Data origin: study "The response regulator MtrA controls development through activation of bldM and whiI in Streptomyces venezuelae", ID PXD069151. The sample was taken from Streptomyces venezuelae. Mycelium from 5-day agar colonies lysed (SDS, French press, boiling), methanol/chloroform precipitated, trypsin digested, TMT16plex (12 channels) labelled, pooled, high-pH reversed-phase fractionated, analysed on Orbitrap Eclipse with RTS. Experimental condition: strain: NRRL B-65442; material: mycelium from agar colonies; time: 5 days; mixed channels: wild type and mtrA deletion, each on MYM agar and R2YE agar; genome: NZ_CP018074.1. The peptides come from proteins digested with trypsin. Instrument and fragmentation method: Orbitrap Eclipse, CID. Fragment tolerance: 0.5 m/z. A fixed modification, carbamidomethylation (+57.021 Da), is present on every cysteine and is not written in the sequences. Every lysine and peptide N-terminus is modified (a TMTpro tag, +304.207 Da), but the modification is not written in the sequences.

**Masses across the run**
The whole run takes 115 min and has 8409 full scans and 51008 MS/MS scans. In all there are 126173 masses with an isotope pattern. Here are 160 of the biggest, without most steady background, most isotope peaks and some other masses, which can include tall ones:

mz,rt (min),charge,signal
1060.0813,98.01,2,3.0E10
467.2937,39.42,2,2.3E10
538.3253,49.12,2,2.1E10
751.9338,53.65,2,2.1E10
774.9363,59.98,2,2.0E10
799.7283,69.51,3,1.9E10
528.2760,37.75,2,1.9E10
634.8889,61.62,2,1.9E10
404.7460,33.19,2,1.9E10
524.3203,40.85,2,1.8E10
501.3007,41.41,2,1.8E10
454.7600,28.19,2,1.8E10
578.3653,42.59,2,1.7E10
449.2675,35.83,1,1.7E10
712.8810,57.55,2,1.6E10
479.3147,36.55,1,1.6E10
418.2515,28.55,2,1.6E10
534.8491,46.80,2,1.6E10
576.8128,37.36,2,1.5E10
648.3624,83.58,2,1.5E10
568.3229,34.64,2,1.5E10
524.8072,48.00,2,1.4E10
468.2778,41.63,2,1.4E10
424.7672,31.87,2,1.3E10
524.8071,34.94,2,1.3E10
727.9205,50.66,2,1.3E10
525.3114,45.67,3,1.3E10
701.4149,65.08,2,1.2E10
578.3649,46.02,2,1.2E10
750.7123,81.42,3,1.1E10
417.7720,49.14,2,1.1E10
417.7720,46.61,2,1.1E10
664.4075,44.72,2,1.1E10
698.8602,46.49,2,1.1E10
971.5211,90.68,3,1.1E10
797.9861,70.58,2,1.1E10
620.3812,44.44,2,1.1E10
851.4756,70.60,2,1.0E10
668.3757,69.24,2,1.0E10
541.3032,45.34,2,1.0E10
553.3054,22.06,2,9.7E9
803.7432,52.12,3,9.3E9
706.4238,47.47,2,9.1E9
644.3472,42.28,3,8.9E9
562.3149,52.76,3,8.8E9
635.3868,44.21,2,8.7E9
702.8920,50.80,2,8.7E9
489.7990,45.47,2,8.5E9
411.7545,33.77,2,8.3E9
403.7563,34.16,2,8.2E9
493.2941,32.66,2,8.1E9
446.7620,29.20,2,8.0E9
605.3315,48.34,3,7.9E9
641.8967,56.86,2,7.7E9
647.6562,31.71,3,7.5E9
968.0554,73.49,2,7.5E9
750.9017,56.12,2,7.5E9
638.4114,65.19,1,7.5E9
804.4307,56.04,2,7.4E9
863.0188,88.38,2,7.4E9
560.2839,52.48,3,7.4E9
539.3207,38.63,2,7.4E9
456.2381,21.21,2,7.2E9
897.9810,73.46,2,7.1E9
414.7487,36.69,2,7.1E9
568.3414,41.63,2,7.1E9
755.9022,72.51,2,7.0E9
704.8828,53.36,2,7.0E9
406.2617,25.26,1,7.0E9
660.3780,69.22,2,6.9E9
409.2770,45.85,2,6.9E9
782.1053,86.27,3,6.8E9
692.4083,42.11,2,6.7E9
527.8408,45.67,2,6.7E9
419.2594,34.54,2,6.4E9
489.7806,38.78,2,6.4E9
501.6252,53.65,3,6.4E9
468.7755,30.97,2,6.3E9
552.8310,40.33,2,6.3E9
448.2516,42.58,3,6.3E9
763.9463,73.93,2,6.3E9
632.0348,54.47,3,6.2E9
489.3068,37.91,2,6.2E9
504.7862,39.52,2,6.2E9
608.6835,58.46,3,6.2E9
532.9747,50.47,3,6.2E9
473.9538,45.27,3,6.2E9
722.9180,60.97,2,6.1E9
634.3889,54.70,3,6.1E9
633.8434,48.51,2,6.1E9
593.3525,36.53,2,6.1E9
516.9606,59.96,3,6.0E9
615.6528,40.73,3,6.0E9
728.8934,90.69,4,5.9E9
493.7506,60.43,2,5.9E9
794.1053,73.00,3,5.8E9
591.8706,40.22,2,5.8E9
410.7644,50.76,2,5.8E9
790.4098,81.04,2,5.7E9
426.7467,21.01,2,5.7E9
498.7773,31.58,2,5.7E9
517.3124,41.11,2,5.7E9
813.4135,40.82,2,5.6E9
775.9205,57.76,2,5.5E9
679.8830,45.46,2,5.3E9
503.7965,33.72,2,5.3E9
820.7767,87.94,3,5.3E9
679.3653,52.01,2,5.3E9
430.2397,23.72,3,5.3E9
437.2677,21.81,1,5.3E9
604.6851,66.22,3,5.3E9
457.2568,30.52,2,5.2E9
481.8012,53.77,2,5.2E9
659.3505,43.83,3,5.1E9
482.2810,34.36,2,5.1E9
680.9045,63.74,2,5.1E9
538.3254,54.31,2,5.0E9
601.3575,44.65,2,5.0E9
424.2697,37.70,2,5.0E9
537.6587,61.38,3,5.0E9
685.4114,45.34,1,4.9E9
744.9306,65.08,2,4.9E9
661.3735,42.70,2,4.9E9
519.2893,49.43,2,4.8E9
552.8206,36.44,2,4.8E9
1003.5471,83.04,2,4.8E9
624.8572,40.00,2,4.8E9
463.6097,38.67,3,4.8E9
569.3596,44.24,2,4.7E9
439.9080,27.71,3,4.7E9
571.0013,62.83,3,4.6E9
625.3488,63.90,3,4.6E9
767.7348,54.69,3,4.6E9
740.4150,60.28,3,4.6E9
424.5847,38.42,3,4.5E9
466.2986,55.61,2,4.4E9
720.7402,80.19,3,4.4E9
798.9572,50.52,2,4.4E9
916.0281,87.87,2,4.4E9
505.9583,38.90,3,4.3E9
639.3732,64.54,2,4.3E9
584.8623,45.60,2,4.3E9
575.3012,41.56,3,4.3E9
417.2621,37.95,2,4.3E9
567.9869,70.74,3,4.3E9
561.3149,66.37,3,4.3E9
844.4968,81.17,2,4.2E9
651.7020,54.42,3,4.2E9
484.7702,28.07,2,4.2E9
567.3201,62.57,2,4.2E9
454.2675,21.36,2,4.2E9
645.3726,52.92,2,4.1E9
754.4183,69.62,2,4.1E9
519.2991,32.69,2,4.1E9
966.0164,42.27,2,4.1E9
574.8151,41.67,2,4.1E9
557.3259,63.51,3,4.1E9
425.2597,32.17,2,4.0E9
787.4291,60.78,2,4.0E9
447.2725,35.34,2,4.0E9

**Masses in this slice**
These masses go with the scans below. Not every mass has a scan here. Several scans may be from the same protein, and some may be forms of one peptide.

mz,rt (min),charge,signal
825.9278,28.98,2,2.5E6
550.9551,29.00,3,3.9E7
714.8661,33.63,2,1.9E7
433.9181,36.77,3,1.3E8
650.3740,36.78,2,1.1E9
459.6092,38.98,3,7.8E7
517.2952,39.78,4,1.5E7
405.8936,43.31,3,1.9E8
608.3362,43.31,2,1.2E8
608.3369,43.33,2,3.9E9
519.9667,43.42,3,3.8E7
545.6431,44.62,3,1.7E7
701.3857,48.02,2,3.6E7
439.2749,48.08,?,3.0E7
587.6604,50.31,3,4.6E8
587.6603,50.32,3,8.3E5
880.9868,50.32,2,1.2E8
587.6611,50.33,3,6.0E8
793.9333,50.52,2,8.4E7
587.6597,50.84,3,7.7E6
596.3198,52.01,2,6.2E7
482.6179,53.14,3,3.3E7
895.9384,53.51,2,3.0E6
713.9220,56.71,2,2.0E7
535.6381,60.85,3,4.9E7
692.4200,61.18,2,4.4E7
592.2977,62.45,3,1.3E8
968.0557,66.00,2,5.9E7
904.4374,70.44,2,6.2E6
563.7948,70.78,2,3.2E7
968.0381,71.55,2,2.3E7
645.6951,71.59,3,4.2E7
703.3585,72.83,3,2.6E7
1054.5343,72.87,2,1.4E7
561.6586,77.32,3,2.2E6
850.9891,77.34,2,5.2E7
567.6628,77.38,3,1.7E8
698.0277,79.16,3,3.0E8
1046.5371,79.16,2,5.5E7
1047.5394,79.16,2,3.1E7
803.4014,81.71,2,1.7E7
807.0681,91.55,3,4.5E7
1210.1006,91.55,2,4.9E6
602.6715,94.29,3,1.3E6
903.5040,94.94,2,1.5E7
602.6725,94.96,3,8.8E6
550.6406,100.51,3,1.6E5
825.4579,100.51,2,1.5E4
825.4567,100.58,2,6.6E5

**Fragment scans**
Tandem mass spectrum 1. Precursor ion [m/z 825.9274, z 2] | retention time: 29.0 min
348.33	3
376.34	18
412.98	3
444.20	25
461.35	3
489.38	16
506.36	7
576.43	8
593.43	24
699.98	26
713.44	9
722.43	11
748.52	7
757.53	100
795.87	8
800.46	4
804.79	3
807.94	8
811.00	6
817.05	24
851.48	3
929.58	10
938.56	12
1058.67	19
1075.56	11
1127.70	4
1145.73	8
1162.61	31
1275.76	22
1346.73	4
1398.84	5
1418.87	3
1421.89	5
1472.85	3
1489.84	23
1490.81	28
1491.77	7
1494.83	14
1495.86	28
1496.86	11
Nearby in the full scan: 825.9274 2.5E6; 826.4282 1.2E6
Best match: AISHSEESPRPH
Confidence: 99%
Protein: Pirin (DEJ49_34075, A0A5P2CW64)
Peak assignments:
- 506.36: y4
- 593.43: y5
- 722.43: y6
- 851.48: y7
- 938.56: y8
- 1075.56: y9
- 1162.61: y10
- 1275.76: y11
- 376.34: b1
- 489.38: b2
- 576.43: b3
- 713.44: b4
- 800.46: b5
- 929.58: b6
- 1058.67: b7
- 1145.73: b8
- 1398.84: b10
- 699.98: b10 2+
- 1495.86: b11
- 748.52: b11 2+
- 1127.70: b8-H2O
- 348.33: a1
- 461.35: a2
- 817.05: precursor-H2O 2+
- 1496.86: b11 iso1

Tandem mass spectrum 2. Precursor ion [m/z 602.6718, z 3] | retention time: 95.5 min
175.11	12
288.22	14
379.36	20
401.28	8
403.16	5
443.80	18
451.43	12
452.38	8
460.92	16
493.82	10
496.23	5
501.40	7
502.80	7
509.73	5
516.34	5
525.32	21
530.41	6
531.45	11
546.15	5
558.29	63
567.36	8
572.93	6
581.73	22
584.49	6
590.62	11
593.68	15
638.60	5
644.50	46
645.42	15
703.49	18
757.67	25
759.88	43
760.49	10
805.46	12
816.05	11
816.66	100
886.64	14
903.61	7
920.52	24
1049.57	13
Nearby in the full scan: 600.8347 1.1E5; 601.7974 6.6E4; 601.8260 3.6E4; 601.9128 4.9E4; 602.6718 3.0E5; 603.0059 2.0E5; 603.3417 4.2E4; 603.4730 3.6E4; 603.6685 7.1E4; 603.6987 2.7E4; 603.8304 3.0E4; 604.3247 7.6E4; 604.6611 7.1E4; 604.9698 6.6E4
Best match: LLLLEDCDELIR
Confidence: 99%
Protein: ATPase (DEJ46_31325, A0A5P2AY35)
Peak assignments:
- 175.11: y1
- 288.22: y2
- 401.28: y3
- 530.41: y4
- 645.42: y5
- 805.46: y6
- 403.16: y6 2+
- 920.52: y7
- 460.92: y7 2+
- 1049.57: y8
- 525.32: y8 2+
- 638.60: y10 2+
- 531.45: b2
- 644.50: b3
- 757.67: b4
- 379.36: b4 2+
- 886.64: b5
- 501.40: b6 2+
- 703.49: b9 2+
- 759.88: b10 2+
- 816.66: b11 2+
- 516.34: y8-H2O 2+
- 581.73: b7 2+ or y9 2+

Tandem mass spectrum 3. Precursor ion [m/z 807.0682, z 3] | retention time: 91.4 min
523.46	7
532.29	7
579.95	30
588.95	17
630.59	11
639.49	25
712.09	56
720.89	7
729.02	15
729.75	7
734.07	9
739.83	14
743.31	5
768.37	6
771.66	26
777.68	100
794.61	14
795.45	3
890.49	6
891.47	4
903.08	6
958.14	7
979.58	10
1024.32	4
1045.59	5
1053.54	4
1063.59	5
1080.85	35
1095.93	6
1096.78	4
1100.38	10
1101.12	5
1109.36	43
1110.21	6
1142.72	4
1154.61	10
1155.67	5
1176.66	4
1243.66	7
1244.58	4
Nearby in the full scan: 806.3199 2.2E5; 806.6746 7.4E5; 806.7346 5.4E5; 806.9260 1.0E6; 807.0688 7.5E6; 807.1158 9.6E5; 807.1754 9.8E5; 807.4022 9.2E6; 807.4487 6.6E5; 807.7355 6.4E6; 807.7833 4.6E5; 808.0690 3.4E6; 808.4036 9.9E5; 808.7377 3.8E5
Best match: INEDEGTITYFDTENIGIA
Confidence: 90%
Protein: Dihydrolipoamide acetyltransferase component of pyruvate dehydrogenase complex (sucB, A0A5P2AWT5)
Peak assignments:
- 979.58: y9
- 1142.72: y10
- 1243.66: y11
- 1063.59: b7
- 1176.66: b8
- 588.95: b8 2+
- 639.49: b9 2+
- 794.61: b11 2+
- 1024.32: b15 2+
- 1080.85: b16 2+
- 1109.36: b17 2+
- 1045.59: b7-H2O
- 630.59: b9-H2O 2+
- 712.09: b10-H2O 2+
- 958.14: b14-H2O 2+
- 1100.38: b17-H2O 2+
- 1244.58: y11 iso1

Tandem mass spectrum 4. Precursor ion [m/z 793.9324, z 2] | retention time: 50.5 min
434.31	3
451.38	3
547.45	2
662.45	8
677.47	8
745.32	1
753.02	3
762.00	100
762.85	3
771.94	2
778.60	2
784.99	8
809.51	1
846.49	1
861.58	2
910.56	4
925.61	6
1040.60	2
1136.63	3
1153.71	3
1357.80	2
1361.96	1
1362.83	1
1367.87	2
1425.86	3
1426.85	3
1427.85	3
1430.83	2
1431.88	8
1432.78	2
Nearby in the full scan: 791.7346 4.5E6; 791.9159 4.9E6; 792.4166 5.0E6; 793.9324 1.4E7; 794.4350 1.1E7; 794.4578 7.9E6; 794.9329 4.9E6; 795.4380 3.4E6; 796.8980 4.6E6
Best match: ELDM(+15.99)TPEK
Confidence: 95%
Protein: RNA polymerase sigma factor SigA (sigA, A0A5P2B3E7)
Peak assignments:
- 451.38: y1
- 677.47: y3
- 925.61: y5
- 1040.60: y6
- 1153.71: y7
- 434.31: b1
- 547.45: b2
- 662.45: b3
- 809.51: b4
- 910.56: b5
- 784.99: precursor-H2O 2+

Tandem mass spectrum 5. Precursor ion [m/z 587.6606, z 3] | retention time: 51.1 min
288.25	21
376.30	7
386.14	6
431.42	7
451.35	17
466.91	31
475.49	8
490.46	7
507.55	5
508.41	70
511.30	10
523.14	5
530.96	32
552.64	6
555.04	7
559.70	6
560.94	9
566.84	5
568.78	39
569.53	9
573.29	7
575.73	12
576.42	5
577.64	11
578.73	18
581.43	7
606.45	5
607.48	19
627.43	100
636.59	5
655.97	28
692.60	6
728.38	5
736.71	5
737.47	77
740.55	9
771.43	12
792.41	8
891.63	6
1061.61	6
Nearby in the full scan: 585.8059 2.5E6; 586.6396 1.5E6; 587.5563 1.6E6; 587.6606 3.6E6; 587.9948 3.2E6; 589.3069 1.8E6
Best match: GQYSPTSEVGK
Confidence: 99%
Protein: 2-oxoacid:ferredoxin oxidoreductase subunit beta (DEJ48_16175, A0A5P2BYK9)
Peak assignments:
- 451.35: y1
- 508.41: y2
- 607.48: y3
- 511.30: y7 2+
- 555.04: y8 2+
- 636.59: y9 2+
- 740.55: b4
- 577.64: b8 2+
- 627.43: b9 2+
- 655.97: b10 2+
- 568.78: b8-H2O 2+

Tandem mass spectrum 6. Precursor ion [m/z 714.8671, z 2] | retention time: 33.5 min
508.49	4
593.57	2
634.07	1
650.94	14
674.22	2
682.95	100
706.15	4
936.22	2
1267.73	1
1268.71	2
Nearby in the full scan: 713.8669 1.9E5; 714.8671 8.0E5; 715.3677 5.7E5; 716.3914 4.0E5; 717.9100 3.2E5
Best match: ATM(+15.99)GNM(+15.99)IAQR
Confidence: 60%
Alternative assignments: something else (40%)
Protein: Proteasome subunit beta (prcB, A0A5P2B1Y1), if the peptide is right
Peak assignments:
- 706.15: precursor-H2O 2+

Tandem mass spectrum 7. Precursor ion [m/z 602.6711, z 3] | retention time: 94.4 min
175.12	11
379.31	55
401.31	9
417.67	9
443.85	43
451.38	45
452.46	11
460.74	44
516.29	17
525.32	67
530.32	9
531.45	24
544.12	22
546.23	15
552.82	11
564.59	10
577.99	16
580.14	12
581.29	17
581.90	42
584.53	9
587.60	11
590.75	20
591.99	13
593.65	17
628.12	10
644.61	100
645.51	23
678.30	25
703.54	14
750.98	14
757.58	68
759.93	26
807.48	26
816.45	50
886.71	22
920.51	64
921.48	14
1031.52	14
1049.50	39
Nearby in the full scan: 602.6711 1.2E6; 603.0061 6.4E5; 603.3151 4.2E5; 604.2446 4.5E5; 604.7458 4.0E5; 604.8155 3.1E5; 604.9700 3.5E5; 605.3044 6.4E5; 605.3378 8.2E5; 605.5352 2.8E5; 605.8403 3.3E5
The same precursor as scan 2. Shared peaks include that scan's b11 2+, y1, y3, y4, y7, y7 2+, y8 and y8 2+.
Best match: LLLLEDCDELIR
Confidence: 99%
Protein: ATPase (DEJ46_31325, A0A5P2AY35)
Peak assignments:
- 175.12: y1
- 401.31: y3
- 530.32: y4
- 920.51: y7
- 460.74: y7 2+
- 1049.50: y8
- 525.32: y8 2+
- 531.45: b2
- 644.61: b3
- 757.58: b4
- 886.71: b5
- 443.85: b5 2+
- 703.54: b9 2+
- 759.93: b10 2+
- 816.45: b11 2+
- 1031.52: y8-H2O
- 516.29: y8-H2O 2+
- 750.98: b10-H2O 2+
- 807.48: b11-H2O 2+
- 921.48: y7 iso1

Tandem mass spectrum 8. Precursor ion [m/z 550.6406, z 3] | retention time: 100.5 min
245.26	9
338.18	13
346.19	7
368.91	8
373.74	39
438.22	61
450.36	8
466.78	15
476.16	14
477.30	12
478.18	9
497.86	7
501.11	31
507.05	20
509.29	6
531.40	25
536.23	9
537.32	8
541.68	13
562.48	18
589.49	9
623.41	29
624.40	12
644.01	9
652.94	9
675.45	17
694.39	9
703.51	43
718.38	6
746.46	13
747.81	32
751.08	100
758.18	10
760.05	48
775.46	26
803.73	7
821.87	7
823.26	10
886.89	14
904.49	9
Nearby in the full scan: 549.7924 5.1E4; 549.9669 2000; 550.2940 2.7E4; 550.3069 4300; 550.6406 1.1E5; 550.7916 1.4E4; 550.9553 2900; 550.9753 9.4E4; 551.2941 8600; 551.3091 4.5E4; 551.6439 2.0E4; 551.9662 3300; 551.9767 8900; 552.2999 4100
Best match: SAVLAEGEGWTLL
Confidence: 90%
Protein: ATPase (DEJ46_31325, A0A5P2AY35)
Peak assignments:
- 245.26: y2
- 346.19: y3
- 589.49: y5
- 718.38: y6
- 775.46: y7
- 904.49: y8
- 562.48: b3
- 675.45: b4
- 746.46: b5
- 438.22: b6 2+
- 466.78: b7 2+
- 531.40: b8 2+
- 652.94: b10 2+
- 703.51: b11 2+
- 760.05: b12 2+
- 644.01: b10-H2O 2+
- 694.39: b11-H2O 2+
- 751.08: b12-H2O 2+

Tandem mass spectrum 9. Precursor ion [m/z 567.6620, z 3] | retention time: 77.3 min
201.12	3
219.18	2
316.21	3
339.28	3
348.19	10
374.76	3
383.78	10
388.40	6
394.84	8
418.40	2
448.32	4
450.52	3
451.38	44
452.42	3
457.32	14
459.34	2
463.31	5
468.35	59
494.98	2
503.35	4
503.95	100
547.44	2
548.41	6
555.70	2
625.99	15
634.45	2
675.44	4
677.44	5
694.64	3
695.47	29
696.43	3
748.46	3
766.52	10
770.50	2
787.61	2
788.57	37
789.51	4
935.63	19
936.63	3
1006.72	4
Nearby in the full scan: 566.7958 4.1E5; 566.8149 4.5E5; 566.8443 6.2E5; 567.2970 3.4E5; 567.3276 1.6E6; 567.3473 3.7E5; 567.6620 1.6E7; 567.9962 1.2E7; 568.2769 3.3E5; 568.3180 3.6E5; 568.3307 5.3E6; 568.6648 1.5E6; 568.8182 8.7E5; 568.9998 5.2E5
Best match: IEAGLFAEDK
Confidence: 99%
Protein: RNA polymerase sigma factor SigA (sigA, A0A5P2B3E7)
Peak assignments:
- 451.38: y1
- 695.47: y3
- 348.19: y3 2+
- 766.52: y4
- 383.78: y4 2+
- 457.32: y5 2+
- 418.40: b1
- 547.44: b2
- 675.44: b4
- 788.57: b5
- 394.84: b5 2+
- 935.63: b6
- 468.35: b6 2+
- 1006.72: b7
- 503.95: b7 2+
- 625.99: b9 2+
- 548.41: y2-H2O
- 677.44: y3-H2O
- 748.46: y4-H2O
- 448.32: y5-H2O 2+
- 770.50: b5-H2O
- 459.34: b6-H2O 2+
- 452.42: y1 iso1
- 696.43: y3 iso1
- 789.51: b5 iso1
- 936.63: b6 iso1

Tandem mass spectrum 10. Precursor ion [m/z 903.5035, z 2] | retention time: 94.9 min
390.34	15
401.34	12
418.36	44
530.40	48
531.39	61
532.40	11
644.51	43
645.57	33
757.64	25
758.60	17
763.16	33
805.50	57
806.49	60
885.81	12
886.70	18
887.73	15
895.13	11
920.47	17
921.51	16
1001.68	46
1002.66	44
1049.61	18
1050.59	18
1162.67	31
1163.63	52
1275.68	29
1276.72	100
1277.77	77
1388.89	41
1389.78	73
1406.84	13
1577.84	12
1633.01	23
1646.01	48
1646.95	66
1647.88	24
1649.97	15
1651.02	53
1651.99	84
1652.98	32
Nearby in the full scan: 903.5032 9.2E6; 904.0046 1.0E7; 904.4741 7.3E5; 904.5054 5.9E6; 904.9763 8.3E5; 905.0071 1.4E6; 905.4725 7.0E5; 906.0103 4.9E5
Same neutral mass as scan 7, at another charge. Shared peaks include that scan's b2, b3, b4, b5, y3, y4, y7 and y8.
Best match: LLLLEDCDELIR
Confidence: 99%
Protein: ATPase (DEJ46_31325, A0A5P2AY35)
Peak assignments:
- 401.34: y3
- 530.40: y4
- 805.50: y6
- 920.47: y7
- 1049.61: y8
- 1162.67: y9
- 1275.68: y10
- 1388.89: y11
- 418.36: b1
- 531.39: b2
- 644.51: b3
- 757.64: b4
- 886.70: b5
- 1001.68: b6
- 1276.72: b8
- 390.34: a1
- 532.40: b2 iso1
- 1277.77: b8 iso1

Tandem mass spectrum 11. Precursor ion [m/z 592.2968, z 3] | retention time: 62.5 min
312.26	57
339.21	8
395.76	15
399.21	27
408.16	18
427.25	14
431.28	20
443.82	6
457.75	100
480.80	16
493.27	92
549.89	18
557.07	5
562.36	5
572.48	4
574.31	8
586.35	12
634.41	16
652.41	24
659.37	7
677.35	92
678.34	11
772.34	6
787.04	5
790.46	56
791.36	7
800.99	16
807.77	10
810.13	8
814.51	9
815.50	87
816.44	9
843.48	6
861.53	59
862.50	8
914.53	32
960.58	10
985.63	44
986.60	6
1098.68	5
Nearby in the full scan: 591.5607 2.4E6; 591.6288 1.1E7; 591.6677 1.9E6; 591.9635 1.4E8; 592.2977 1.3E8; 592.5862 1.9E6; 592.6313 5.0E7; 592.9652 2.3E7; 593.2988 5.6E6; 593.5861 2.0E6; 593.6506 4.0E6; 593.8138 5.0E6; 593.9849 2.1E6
Best match: DMTYVALSYDHR
Confidence: 99%
Protein: Dihydrolipoamide acetyltransferase component of pyruvate dehydrogenase complex (sucB, A0A5P2AWT5)
Peak assignments:
- 312.26: y2
- 427.25: y3
- 677.35: y5
- 339.21: y5 2+
- 790.46: y6
- 395.76: y6 2+
- 861.53: y7
- 431.28: y7 2+
- 960.58: y8
- 480.80: y8 2+
- 562.36: y9 2+
- 652.41: b3
- 815.50: b4
- 914.53: b5
- 985.63: b6
- 493.27: b6 2+
- 1098.68: b7
- 549.89: b7 2+
- 800.99: b11 2+
- 572.48: y4-H2O
- 659.37: y5-H2O
- 843.48: y7-H2O
- 634.41: b3-H2O
- 586.35: precursor-H2O 3+
- 791.36: y6 iso1
- 816.44: b4 iso1
- 862.50: y7 iso1
- 986.60: b6 iso1

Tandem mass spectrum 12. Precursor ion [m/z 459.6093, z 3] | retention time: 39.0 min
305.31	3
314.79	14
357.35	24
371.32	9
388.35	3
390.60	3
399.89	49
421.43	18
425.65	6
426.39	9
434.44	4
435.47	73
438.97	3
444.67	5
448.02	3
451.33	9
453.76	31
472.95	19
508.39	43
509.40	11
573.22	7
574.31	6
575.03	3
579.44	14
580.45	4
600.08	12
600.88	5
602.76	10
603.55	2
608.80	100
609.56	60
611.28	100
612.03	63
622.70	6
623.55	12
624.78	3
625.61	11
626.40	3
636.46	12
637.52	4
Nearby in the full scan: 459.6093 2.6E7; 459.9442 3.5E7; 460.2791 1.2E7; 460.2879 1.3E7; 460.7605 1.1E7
Best match: none found

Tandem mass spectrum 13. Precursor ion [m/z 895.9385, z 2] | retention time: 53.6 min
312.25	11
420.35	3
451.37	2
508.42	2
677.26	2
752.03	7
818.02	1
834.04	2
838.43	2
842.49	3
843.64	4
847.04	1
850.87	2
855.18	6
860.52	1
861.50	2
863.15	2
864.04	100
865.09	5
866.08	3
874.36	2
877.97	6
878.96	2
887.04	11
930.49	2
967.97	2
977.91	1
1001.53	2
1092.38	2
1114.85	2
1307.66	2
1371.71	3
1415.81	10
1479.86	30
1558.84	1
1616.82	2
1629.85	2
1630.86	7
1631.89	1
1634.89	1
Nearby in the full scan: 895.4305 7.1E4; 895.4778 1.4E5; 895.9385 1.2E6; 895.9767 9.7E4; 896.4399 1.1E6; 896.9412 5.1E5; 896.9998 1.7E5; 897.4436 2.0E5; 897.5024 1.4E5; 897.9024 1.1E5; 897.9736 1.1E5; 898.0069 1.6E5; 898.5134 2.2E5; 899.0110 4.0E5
Against scan 11, this peptide measures about 15.99 Da heavier. The peaks in common include that scan's y2 and y7. Shifted by that mass: scan 11's b5 to 930.49, b6 to 1001.53.
Best match: DM(+15.99)TYVALSYDHR
Confidence: 99%
Protein: Dihydrolipoamide acetyltransferase component of pyruvate dehydrogenase complex (sucB, A0A5P2AWT5)
Peak assignments:
- 312.25: y2
- 861.50: y7
- 1371.71: y11
- 420.35: b1
- 930.49: b5
- 1001.53: b6
- 1479.86: b10
- 1616.82: b11
- 843.64: y7-H2O
- 887.04: precursor-H2O 2+

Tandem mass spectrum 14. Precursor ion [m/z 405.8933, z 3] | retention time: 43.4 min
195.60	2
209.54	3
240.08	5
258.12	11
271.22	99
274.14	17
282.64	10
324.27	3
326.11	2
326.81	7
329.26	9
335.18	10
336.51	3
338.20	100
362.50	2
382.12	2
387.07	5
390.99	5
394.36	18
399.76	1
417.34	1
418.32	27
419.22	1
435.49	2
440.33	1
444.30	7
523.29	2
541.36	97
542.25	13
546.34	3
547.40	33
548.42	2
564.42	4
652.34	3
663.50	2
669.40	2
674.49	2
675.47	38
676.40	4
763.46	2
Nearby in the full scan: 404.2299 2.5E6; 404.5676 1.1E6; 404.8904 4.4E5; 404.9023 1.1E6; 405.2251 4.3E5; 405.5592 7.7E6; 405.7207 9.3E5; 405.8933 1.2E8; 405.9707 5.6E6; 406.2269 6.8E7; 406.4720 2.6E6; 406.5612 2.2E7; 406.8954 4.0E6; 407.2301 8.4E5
Best match: LEQPDGPR
Confidence: 99%
Protein: a variant or close relative of Proteasome subunit beta (prcB, A0A5P2B1Y1)
Peak assignments:
- 329.26: y3
- 444.30: y4
- 541.36: y5
- 271.22: y5 2+
- 669.40: y6
- 335.18: y6 2+
- 418.32: b1
- 547.40: b2
- 274.14: b2 2+
- 675.47: b3
- 652.34: y6-NH3
- 419.22: b1 iso1
- 542.25: y5 iso1
- 548.42: b2 iso1
- 676.40: b3 iso1

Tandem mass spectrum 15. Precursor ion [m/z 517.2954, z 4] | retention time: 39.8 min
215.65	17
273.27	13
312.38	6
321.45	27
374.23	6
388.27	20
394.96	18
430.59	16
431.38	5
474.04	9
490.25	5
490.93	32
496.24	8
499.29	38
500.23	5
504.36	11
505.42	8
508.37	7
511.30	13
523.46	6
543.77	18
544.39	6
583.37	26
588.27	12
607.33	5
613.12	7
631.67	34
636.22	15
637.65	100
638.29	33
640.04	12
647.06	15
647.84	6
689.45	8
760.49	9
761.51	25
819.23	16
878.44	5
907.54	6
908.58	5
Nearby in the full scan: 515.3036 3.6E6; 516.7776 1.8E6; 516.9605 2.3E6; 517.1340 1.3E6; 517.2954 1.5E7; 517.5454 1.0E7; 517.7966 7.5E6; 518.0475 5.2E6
Best match: GKADGQIAGDDVRR
Confidence: 90%
Protein: RNA polymerase sigma factor SigA (sigA, A0A5P2B3E7)
Peak assignments:
- 215.65: y3 2+
- 273.27: y4 2+
- 394.96: y7 2+
- 543.77: y10 2+
- 490.93: b4 2+
- 583.37: b6 2+
- 640.04: b7 2+
- 761.51: b10 2+
- 819.23: b11 2+
- 631.67: b13 3+

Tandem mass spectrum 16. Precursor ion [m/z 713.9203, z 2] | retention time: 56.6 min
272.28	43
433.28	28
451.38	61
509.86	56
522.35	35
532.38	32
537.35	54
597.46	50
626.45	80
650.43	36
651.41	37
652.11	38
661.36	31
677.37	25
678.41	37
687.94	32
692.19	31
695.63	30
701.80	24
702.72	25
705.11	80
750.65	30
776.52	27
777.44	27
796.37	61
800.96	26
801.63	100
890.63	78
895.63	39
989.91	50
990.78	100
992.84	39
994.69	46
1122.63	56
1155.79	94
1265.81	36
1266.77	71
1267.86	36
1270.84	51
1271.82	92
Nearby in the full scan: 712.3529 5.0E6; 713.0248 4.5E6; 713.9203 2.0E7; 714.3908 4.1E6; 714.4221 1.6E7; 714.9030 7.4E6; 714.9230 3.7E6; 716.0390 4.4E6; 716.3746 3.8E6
Best match: QVGLVPQEPR
Confidence: 75%
Alternative assignments: something else (25%)
Protein: Cobalt ABC transporter ATP-binding protein (DEJ46_27995, A0A5P2AXG8), if the peptide is right
Peak assignments:
- 272.28: y2
- 626.45: y5
- 895.63: y8
- 994.69: y9
- 433.28: b1
- 532.38: b2
- 702.72: b4
- 801.63: b5
- 1155.79: b8
- 705.11: precursor-H2O 2+

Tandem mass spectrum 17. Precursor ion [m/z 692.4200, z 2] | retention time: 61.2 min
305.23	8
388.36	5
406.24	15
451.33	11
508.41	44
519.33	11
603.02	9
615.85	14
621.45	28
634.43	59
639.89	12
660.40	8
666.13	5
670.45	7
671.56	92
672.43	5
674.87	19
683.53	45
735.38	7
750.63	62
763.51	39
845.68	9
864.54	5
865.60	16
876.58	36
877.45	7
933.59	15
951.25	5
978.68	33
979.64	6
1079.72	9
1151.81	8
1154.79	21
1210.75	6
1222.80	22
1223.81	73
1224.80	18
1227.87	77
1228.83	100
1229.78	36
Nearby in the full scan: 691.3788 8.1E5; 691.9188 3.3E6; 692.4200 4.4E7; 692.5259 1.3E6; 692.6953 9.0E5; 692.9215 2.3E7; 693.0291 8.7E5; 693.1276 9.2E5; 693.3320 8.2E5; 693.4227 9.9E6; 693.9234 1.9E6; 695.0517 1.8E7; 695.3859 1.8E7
Best match: TLDEIGK
Confidence: 99%
Protein: RNA polymerase sigma factor SigA (sigA, A0A5P2B3E7)
Peak assignments:
- 451.33: y1
- 508.41: y2
- 621.45: y3
- 750.63: y4
- 865.60: y5
- 978.68: y6
- 406.24: b1
- 519.33: b2
- 634.43: b3
- 763.51: b4
- 876.58: b5
- 933.59: b6
- 683.53: precursor-H2O 2+
- 877.45: b5 iso1
- 979.64: y6 iso1

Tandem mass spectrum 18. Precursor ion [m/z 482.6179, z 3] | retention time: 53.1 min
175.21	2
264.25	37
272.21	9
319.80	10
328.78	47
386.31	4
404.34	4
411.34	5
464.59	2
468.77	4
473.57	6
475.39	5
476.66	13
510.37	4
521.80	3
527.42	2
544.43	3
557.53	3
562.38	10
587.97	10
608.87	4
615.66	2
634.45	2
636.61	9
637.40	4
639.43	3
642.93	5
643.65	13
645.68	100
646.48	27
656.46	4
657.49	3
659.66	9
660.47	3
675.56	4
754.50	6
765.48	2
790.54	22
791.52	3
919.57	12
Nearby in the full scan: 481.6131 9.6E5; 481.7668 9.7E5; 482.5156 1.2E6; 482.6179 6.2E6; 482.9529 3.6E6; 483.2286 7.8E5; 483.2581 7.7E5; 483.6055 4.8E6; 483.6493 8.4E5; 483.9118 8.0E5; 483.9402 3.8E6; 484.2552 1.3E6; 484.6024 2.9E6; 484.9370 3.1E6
Best match: VASEVVREPR
Confidence: 90%
Protein: Resuscitation-promoting factor (DEJ49_14770, A0A5P2CHZ3)
Peak assignments:
- 175.21: y1
- 272.21: y2
- 656.46: y5
- 328.78: y5 2+
- 521.80: y9 2+
- 404.34: b1
- 475.39: b2
- 562.38: b3
- 790.54: b5
- 587.97: b8 2+
- 636.61: b9 2+
- 639.43: y5-NH3
- 319.80: y5-H2O 2+
- 544.43: b3-H2O
- 476.66: precursor-H2O 3+
- 791.52: b5 iso1

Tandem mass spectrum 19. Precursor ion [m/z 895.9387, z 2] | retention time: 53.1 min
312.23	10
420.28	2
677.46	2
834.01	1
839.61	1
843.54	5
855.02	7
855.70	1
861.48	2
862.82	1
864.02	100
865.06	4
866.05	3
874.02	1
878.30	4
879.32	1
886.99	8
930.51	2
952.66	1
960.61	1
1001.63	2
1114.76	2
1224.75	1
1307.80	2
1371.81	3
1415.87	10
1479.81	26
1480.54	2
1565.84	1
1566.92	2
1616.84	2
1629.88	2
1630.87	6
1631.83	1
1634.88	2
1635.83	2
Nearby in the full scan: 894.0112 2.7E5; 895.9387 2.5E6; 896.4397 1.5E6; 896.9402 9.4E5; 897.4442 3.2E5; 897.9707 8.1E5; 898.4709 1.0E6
The same precursor as scan 13. The peaks in common include scan 13's b1, b5, b6, b10, b11, y2 and y11.
Best match: DM(+15.99)TYVALSYDHR
Confidence: 99%
Protein: Dihydrolipoamide acetyltransferase component of pyruvate dehydrogenase complex (sucB, A0A5P2AWT5)
Peak assignments:
- 312.23: y2
- 677.46: y5
- 1371.81: y11
- 420.28: b1
- 930.51: b5
- 1001.63: b6
- 1114.76: b7
- 1479.81: b10
- 1616.84: b11
- 843.54: y7-H2O
- 886.99: precursor-H2O 2+

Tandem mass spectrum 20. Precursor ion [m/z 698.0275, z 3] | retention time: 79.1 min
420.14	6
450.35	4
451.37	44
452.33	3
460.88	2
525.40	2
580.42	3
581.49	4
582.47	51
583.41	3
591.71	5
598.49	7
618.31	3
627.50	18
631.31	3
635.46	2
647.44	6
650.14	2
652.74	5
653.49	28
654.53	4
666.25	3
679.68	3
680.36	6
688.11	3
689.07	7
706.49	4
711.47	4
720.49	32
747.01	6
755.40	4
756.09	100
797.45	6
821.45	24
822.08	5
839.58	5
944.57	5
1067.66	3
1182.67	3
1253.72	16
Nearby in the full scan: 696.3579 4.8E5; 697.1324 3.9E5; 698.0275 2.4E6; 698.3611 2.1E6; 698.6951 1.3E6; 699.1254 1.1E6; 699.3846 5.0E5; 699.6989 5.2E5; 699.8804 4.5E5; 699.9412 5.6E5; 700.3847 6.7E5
Best match: DVENGTFDAWAMK
Confidence: 99%
Protein: Disulfide bond formation protein DsbA (DEJ46_29525, A0A5P2B330)
Peak assignments:
- 451.37: y1
- 582.47: y2
- 653.49: y3
- 839.58: y4
- 460.88: b6 2+
- 1067.66: b7
- 1182.67: b8
- 1253.72: b9
- 627.50: b9 2+
- 720.49: b10 2+
- 756.09: b11 2+
- 635.46: y3-H2O
- 525.40: b7-H2O 2+
- 711.47: b10-H2O 2+
- 747.01: b11-H2O 2+
- 821.45: b12 2+ or y4-H2O
- 452.33: y1 iso1
- 583.41: y2 iso1
- 654.53: y3 iso1

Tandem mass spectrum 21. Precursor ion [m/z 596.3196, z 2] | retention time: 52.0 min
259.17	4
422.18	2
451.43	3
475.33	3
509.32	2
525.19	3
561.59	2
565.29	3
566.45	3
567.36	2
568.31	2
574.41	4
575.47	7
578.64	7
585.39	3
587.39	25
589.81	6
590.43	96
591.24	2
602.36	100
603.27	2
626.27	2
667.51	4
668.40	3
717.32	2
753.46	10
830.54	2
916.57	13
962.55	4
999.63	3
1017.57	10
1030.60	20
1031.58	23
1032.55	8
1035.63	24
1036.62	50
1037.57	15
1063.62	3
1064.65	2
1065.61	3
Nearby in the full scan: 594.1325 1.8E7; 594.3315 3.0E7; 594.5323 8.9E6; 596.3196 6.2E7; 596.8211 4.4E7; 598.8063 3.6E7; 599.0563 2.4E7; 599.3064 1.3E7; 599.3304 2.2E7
Best match: GLDYYTR
Confidence: 99%
Protein: Histidine--tRNA ligase (hisS, A0A5P2B3D5)
Peak assignments:
- 602.36: y4
- 717.32: y5
- 830.54: y6
- 475.33: b2
- 590.43: b3
- 753.46: b4
- 916.57: b5
- 1017.57: b6
- 259.17: y2-NH3
- 422.18: y3-NH3
- 585.39: y4-NH3
- 999.63: b6-H2O
- 587.39: precursor-H2O 2+
- 591.24: b3 iso1
- 603.27: y4 iso1

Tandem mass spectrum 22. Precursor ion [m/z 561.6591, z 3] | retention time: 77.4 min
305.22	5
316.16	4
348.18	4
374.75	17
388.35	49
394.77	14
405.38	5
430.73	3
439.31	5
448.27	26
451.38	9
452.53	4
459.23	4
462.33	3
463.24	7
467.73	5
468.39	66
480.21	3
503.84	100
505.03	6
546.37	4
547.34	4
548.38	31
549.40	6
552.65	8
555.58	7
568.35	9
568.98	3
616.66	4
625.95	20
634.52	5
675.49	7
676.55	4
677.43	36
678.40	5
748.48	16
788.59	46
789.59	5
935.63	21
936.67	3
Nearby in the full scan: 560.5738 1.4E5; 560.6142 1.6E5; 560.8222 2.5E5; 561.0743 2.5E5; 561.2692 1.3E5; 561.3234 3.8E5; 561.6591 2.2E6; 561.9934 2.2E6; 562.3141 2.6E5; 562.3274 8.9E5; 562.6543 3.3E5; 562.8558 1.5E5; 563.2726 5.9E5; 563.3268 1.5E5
Relative to scan 9, the neutral mass is about 18.01 Da lighter. Recurring here: that scan's b2, b4, b5, b5 2+, b6, b6 2+, b7 2+ and y1. Shifted by that mass, divided by the ion's charge: scan 9's y3 to 677.43, y4 to 748.48, y4 2+ to 374.75, y5 2+ to 448.27.
Best match: IEAGLFAED(-18.01)K
Confidence: 90%
Protein: RNA polymerase sigma factor SigA (sigA, A0A5P2B3E7)
Peak assignments:
- 451.38: y1
- 548.38: y2
- 677.43: y3
- 748.48: y4
- 374.75: y4 2+
- 448.27: y5 2+
- 547.34: b2
- 675.49: b4
- 788.59: b5
- 394.77: b5 2+
- 935.63: b6
- 468.39: b6 2+
- 503.84: b7 2+
- 568.35: b8 2+
- 439.31: y5-H2O 2+
- 549.40: y2 iso1
- 676.55: b4 iso1
- 678.40: y3 iso1
- 789.59: b5 iso1
- 936.67: b6 iso1

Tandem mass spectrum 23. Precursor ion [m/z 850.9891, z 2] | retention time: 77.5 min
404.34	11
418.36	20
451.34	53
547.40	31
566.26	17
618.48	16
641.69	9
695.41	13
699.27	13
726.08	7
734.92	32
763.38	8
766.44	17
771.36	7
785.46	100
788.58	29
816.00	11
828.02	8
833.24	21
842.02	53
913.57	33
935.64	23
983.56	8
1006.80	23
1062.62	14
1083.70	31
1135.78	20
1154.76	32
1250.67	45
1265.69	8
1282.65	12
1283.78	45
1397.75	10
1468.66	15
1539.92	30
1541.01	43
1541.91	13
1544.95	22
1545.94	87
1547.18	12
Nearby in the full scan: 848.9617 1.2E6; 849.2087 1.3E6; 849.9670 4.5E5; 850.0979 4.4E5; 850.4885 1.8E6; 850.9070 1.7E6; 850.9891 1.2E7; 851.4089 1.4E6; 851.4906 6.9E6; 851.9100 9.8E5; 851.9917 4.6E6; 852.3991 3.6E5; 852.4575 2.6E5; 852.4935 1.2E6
The same neutral mass as scan 9, at another charge and at about the same time. Shared peaks include that scan's b1, b2, b5, b6, b7, y1, y3 and y4.
Best match: IEAGLFAEDK
Confidence: 99%
Protein: RNA polymerase sigma factor SigA (sigA, A0A5P2B3E7)
Peak assignments:
- 451.34: y1
- 566.26: y2
- 695.41: y3
- 766.44: y4
- 913.57: y5
- 1083.70: y7
- 1154.76: y8
- 1283.78: y9
- 418.36: b1
- 547.40: b2
- 618.48: b3
- 788.58: b5
- 935.64: b6
- 1006.80: b7
- 1135.78: b8
- 1250.67: b9
- 1265.69: y9-H2O
- 842.02: precursor-H2O 2+

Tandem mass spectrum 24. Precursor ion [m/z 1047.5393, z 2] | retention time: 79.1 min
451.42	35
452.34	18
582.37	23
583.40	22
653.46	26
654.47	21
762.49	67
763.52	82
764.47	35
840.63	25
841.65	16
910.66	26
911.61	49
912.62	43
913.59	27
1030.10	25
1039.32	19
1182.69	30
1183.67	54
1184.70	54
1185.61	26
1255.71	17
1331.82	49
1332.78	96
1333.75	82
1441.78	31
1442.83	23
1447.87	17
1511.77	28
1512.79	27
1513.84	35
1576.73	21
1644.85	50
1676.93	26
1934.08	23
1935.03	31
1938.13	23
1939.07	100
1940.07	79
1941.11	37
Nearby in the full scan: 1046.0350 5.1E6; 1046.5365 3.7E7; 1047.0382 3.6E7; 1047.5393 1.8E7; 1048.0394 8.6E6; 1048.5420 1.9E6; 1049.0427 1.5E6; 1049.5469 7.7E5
Best match: DVENGTFDAWAMK at M+2
Confidence: 70%
Alternative assignments: something else (30%)
Protein: Disulfide bond formation protein DsbA (DEJ46_29525, A0A5P2B330), if the peptide is right
Peak assignments:
- 451.42: y1
- 582.37: y2
- 653.46: y3
- 910.66: y5
- 762.49: b4
- 1182.69: b8
- 1255.71: y8-H2O

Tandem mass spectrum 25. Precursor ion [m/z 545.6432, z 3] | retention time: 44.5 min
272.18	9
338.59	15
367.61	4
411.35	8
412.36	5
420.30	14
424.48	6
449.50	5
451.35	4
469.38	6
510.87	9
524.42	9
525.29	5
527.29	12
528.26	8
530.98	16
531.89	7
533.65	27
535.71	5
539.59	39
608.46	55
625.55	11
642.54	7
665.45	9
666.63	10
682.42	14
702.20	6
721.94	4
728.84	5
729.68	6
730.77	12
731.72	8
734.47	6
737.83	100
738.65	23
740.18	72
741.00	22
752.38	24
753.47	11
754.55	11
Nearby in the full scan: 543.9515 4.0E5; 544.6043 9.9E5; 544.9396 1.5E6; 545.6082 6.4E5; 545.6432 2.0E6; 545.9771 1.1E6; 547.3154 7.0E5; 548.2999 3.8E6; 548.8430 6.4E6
Best match: DSTGSLQTIRPR
Confidence: 80%
Alternative assignments: something else (20%)
Protein: Pirin (DEJ49_34075, A0A5P2CW64), if the peptide is right
Peak assignments:
- 272.18: y2
- 642.54: y5
- 420.30: b1
- 665.45: b4
- 752.38: b5
- 682.42: b10 2+
- 411.35: y3-NH3
- 524.42: y4-NH3
- 734.47: b5-H2O
- 721.94: b11-H2O 2+
- 608.46: y11 2+ or b3
- 753.47: b5 iso1

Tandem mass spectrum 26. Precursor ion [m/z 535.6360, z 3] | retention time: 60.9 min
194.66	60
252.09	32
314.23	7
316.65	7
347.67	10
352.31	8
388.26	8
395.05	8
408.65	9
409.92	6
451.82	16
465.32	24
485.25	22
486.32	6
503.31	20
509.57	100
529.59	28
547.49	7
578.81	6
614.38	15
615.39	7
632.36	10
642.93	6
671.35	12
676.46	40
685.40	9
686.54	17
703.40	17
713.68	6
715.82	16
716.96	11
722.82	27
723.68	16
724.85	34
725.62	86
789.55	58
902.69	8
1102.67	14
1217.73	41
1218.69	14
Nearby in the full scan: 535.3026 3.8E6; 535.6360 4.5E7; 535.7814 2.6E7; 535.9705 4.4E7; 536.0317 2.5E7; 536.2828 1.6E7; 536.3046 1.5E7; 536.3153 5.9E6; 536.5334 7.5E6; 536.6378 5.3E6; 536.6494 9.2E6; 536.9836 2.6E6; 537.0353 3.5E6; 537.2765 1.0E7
Best match: ELEIIAEDGRR
Confidence: 99%
Protein: RNA polymerase sigma factor SigA (sigA, A0A5P2B3E7)
Peak assignments:
- 388.26: y3
- 194.66: y3 2+
- 503.31: y4
- 252.09: y4 2+
- 632.36: y5
- 316.65: y5 2+
- 703.40: y6
- 352.31: y6 2+
- 408.65: y7 2+
- 465.32: y8 2+
- 547.49: b2
- 676.46: b3
- 789.55: b4
- 902.69: b5
- 451.82: b5 2+
- 1102.67: b7
- 1217.73: b8
- 715.82: b10 2+
- 314.23: y2-NH3
- 485.25: y4-H2O
- 614.38: y5-H2O
- 685.40: y6-H2O
- 615.39: y5-H2O iso1
- 1218.69: b8 iso1

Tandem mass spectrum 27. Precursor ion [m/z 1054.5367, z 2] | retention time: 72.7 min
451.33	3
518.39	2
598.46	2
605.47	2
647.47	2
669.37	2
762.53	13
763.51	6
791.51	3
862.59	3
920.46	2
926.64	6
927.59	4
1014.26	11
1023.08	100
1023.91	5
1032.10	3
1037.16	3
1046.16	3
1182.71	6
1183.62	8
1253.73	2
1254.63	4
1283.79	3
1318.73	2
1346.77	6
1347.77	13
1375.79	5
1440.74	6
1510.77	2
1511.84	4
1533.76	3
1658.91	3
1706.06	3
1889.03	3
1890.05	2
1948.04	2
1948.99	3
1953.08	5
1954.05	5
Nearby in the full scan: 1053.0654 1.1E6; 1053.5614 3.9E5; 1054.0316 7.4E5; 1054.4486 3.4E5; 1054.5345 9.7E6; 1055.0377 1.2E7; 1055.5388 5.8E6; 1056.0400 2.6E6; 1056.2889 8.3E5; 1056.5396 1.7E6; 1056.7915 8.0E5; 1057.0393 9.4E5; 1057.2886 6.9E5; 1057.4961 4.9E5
Relative to scan 20, the neutral mass is about 16.00 Da heavier. Shared peaks include that scan's b8, b9 and y1. Shifted by that mass: scan 20's y2 to 598.46, y3 to 669.37.
Best match: DVENGTFDAWAM(+15.99)K
Confidence: 99%
Protein: Disulfide bond formation protein DsbA (DEJ46_29525, A0A5P2B330)
Peak assignments:
- 451.33: y1
- 598.46: y2
- 669.37: y3
- 926.64: y5
- 1346.77: y9
- 762.53: b4
- 920.46: b6
- 1182.71: b8
- 1253.73: b9
- 1510.77: b11
- 791.51: a5
- 763.51: b4 iso1
- 927.59: y5 iso1

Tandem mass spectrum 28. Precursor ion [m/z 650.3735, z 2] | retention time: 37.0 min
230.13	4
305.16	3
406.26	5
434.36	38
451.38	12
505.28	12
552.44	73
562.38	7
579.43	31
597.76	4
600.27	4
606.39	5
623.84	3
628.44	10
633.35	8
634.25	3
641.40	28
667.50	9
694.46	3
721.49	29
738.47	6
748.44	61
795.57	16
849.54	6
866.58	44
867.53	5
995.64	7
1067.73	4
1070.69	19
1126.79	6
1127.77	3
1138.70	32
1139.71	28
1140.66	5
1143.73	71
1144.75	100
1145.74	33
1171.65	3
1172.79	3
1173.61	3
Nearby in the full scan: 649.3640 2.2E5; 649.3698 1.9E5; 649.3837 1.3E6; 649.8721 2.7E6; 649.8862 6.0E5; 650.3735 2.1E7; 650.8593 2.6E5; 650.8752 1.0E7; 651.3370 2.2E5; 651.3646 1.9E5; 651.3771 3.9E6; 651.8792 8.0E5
Best match: EATDGAK
Confidence: 99%
Protein: ATPase (DEJ46_31325, A0A5P2AY35)
Peak assignments:
- 451.38: y1
- 579.43: y3
- 694.46: y4
- 795.57: y5
- 866.58: y6
- 434.36: b1
- 505.28: b2
- 606.39: b3
- 721.49: b4
- 562.38: y3-NH3
- 406.26: a1
- 641.40: precursor-H2O 2+
- 867.53: y6 iso1

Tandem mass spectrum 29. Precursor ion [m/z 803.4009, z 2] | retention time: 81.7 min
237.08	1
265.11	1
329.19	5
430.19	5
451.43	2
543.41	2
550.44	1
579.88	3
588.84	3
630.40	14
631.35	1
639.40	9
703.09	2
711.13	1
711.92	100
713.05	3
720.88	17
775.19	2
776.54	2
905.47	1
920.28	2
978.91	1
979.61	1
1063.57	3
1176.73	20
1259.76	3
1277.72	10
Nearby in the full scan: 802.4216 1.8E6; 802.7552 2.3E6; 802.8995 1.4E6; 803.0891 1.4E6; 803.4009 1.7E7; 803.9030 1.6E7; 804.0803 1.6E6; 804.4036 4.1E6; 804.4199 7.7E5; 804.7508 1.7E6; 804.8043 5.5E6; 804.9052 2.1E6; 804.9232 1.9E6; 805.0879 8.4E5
Against scan 3, this peptide measures about 813.40 Da lighter. The peaks in common include that scan's b7 and b8. Shifted by that mass: scan 3's y10 to 329.19 (y2 here), y11 to 430.19 (y3 here).
Best match: INEDEGTITYF
Confidence: 99%
Protein: Dihydrolipoamide acetyltransferase component of pyruvate dehydrogenase complex (sucB, A0A5P2AWT5)
Peak assignments:
- 329.19: y2
- 430.19: y3
- 543.41: y4
- 905.47: b5
- 1063.57: b7
- 1176.73: b8
- 1277.72: b9
- 1259.76: b9-H2O

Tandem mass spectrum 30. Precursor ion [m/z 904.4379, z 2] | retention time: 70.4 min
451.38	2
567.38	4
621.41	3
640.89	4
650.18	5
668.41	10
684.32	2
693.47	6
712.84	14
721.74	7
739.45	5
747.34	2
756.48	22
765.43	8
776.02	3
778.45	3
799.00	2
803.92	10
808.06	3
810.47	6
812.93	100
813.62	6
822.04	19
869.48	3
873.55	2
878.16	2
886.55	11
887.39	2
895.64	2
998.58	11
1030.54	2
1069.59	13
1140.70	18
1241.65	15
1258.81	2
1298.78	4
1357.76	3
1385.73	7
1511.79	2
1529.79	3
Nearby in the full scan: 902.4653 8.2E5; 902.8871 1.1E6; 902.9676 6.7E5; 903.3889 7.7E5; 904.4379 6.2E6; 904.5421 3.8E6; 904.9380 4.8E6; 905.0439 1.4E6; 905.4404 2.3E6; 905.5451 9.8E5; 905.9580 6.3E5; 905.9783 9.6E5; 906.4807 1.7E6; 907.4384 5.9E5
Best match: SEEQGYAATGSGSIF
Confidence: 99%
Protein: Proteasome subunit beta (prcB, A0A5P2B1Y1)
Peak assignments:
- 567.38: y6
- 668.41: y7
- 739.45: y8
- 810.47: y9
- 1030.54: y11
- 778.45: b4
- 998.58: b6
- 1069.59: b7
- 1140.70: b8
- 1241.65: b9
- 1298.78: b10
- 1385.73: b11
- 1529.79: b13
- 1511.79: b13-H2O
- 1357.76: a11
- 895.64: precursor-H2O 2+

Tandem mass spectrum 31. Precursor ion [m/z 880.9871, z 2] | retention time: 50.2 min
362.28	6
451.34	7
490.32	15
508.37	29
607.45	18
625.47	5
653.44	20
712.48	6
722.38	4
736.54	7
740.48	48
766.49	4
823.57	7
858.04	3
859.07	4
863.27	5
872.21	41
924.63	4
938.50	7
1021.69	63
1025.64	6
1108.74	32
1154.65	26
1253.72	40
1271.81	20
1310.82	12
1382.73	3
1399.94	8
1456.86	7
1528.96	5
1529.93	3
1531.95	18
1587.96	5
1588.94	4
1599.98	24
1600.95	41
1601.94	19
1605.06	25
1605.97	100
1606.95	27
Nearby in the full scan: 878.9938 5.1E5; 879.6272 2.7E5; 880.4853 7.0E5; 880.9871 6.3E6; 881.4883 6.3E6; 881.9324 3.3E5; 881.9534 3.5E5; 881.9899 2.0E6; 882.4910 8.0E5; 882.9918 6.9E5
Same neutral mass as scan 5, in a different charge state. The peaks in common include that scan's b4, y1, y2 and y3.
Best match: GQYSPTSEVGK
Confidence: 99%
Protein: 2-oxoacid:ferredoxin oxidoreductase subunit beta (DEJ48_16175, A0A5P2BYK9)
Peak assignments:
- 451.34: y1
- 508.37: y2
- 607.45: y3
- 736.54: y4
- 823.57: y5
- 924.63: y6
- 1021.69: y7
- 1108.74: y8
- 1271.81: y9
- 1399.94: y10
- 362.28: b1
- 490.32: b2
- 653.44: b3
- 740.48: b4
- 938.50: b6
- 1025.64: b7
- 1154.65: b8
- 1253.72: b9
- 1310.82: b10
- 1382.73: y10-NH3
- 722.38: b4-H2O
- 625.47: a3
- 712.48: a4
- 872.21: precursor-H2O 2+

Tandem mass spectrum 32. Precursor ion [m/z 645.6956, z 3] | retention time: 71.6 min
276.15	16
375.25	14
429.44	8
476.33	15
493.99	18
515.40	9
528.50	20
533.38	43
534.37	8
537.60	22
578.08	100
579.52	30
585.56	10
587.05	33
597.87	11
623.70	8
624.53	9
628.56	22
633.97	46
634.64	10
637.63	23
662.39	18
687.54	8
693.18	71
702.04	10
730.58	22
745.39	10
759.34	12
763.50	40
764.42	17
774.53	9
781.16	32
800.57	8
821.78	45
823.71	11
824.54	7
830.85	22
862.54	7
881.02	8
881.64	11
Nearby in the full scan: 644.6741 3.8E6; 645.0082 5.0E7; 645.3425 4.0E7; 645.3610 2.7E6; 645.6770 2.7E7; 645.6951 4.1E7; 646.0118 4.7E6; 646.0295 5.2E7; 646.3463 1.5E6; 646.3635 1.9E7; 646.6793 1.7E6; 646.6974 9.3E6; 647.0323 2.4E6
Best match: TLPALGESVTEGTVTR
Confidence: 99%
Protein: Dihydrolipoamide acetyltransferase component of pyruvate dehydrogenase complex (sucB, A0A5P2AWT5)
Peak assignments:
- 276.15: y2
- 375.25: y3
- 476.33: y4
- 533.38: y5
- 662.39: y6
- 763.50: y7
- 862.54: y8
- 687.54: b4
- 800.57: b5
- 429.44: b6 2+
- 493.99: b7 2+
- 537.60: b8 2+
- 587.05: b9 2+
- 637.63: b10 2+
- 702.04: b11 2+
- 730.58: b12 2+
- 781.16: b13 2+
- 881.02: b15 2+
- 745.39: y7-H2O
- 528.50: b8-H2O 2+
- 578.08: b9-H2O 2+
- 628.56: b10-H2O 2+
- 693.18: b11-H2O 2+
- 821.78: b14-H2O 2+
- 534.37: y5 iso1
- 764.42: y7 iso1

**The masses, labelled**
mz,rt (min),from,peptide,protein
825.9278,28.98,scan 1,AISHSEESPRPH,Pirin (A0A5P2CW64)
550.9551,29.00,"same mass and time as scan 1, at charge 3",AISHSEESPRPH,Pirin (A0A5P2CW64)
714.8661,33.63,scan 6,ATM(+15.99)GNM(+15.99)IAQR (uncertain),"prcB, if the peptide is right"
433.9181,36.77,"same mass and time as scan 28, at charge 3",EATDGAK,ATPase (A0A5P2AY35)
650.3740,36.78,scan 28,EATDGAK,ATPase (A0A5P2AY35)
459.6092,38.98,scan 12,unknown,-
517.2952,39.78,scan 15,GKADGQIAGDDVRR,sigA
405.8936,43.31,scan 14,LEQPDGPR,a variant or close relative of prcB
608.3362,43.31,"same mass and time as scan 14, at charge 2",LEQPDGPR,a variant or close relative of prcB
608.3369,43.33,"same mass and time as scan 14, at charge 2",LEQPDGPR,a variant or close relative of prcB
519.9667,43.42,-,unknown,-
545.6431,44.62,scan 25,DSTGSLQTIRPR (uncertain),"Pirin (A0A5P2CW64), if the peptide is right"
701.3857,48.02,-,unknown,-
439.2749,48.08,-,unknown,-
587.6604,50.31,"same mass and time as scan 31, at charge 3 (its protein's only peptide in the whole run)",GQYSPTSEVGK,2-oxoacid:ferredoxin oxidoreductase subunit beta (A0A5P2BYK9) (rests on one peptide)
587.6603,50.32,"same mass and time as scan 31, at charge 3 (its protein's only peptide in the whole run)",GQYSPTSEVGK,2-oxoacid:ferredoxin oxidoreductase subunit beta (A0A5P2BYK9) (rests on one peptide)
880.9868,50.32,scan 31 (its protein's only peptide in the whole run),GQYSPTSEVGK,2-oxoacid:ferredoxin oxidoreductase subunit beta (A0A5P2BYK9) (rests on one peptide)
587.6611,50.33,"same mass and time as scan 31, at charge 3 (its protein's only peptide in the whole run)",GQYSPTSEVGK,2-oxoacid:ferredoxin oxidoreductase subunit beta (A0A5P2BYK9) (rests on one peptide)
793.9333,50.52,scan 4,ELDM(+15.99)TPEK,sigA
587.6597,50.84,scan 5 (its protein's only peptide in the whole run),GQYSPTSEVGK,2-oxoacid:ferredoxin oxidoreductase subunit beta (A0A5P2BYK9) (rests on one peptide)
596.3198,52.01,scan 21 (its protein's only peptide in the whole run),GLDYYTR,hisS (rests on one peptide)
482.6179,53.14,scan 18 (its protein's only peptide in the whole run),VASEVVREPR,Resuscitation-promoting factor (A0A5P2CHZ3) (rests on one peptide)
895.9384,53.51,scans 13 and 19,DM(+15.99)TYVALSYDHR,sucB
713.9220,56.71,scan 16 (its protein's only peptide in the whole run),QVGLVPQEPR (uncertain),"Cobalt ABC transporter ATP-binding protein (A0A5P2AXG8), if the peptide is right (rests on one peptide)"
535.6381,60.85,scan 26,ELEIIAEDGRR,sigA
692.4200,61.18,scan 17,TLDEIGK,sigA
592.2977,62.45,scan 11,DMTYVALSYDHR,sucB
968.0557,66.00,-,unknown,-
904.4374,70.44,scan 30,SEEQGYAATGSGSIF,prcB
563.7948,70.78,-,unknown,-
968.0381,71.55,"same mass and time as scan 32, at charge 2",TLPALGESVTEGTVTR,sucB
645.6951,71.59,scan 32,TLPALGESVTEGTVTR,sucB
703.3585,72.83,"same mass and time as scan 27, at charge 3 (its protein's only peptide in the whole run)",DVENGTFDAWAM(+15.99)K,Disulfide bond formation protein DsbA (A0A5P2B330) (rests on one peptide)
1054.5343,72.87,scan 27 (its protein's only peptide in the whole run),DVENGTFDAWAM(+15.99)K,Disulfide bond formation protein DsbA (A0A5P2B330) (rests on one peptide)
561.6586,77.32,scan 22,IEAGLFAED(-18.01)K,sigA
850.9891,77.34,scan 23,IEAGLFAEDK,sigA
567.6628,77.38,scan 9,IEAGLFAEDK,sigA
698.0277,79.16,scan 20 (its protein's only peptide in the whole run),DVENGTFDAWAMK,Disulfide bond formation protein DsbA (A0A5P2B330) (rests on one peptide)
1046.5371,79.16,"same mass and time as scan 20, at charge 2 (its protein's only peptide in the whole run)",DVENGTFDAWAMK,Disulfide bond formation protein DsbA (A0A5P2B330) (rests on one peptide)
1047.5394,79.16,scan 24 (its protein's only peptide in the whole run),DVENGTFDAWAMK at M+2 (uncertain),"Disulfide bond formation protein DsbA (A0A5P2B330), if the peptide is right (rests on one peptide)"
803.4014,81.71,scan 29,INEDEGTITYF,sucB
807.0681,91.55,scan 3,INEDEGTITYFDTENIGIA,sucB
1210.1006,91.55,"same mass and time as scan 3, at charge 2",INEDEGTITYFDTENIGIA,sucB
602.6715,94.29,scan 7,LLLLEDCDELIR,ATPase (A0A5P2AY35)
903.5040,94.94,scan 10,LLLLEDCDELIR,ATPase (A0A5P2AY35)
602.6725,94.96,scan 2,LLLLEDCDELIR,ATPase (A0A5P2AY35)
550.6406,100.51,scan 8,SAVLAEGEGWTLL,ATPase (A0A5P2AY35)
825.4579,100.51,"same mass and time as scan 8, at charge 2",SAVLAEGEGWTLL,ATPase (A0A5P2AY35)
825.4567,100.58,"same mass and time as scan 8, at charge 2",SAVLAEGEGWTLL,ATPase (A0A5P2AY35)

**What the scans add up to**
- Scans 2, 7, 8, 10 and 28: 3 peptides of ATPase (DEJ46_31325, A0A5P2AY35). These scans cover residues 81-93, 119-125 and 252-263 of its 372 residues.
- Scans 3, 11, 13, 19, 29 and 32: 4 peptides of Dihydrolipoamide acetyltransferase component of pyruvate dehydrogenase complex (sucB, A0A5P2AWT5). These scans cover residues 6-21, 445-463 and 562-573 of its 602 residues.
- Scans 4, 9, 15, 17, 22, 23 and 26: 5 peptides of RNA polymerase sigma factor SigA (sigA, A0A5P2B3E7). These scans cover residues 26-39, 244-253, 267-277, 389-396 and 475-481 of its 515 residues.
- Scans 14 and 30: 2 peptides of Proteasome subunit beta (prcB, A0A5P2B1Y1) or of its close relatives. Scan 6 may belong here too.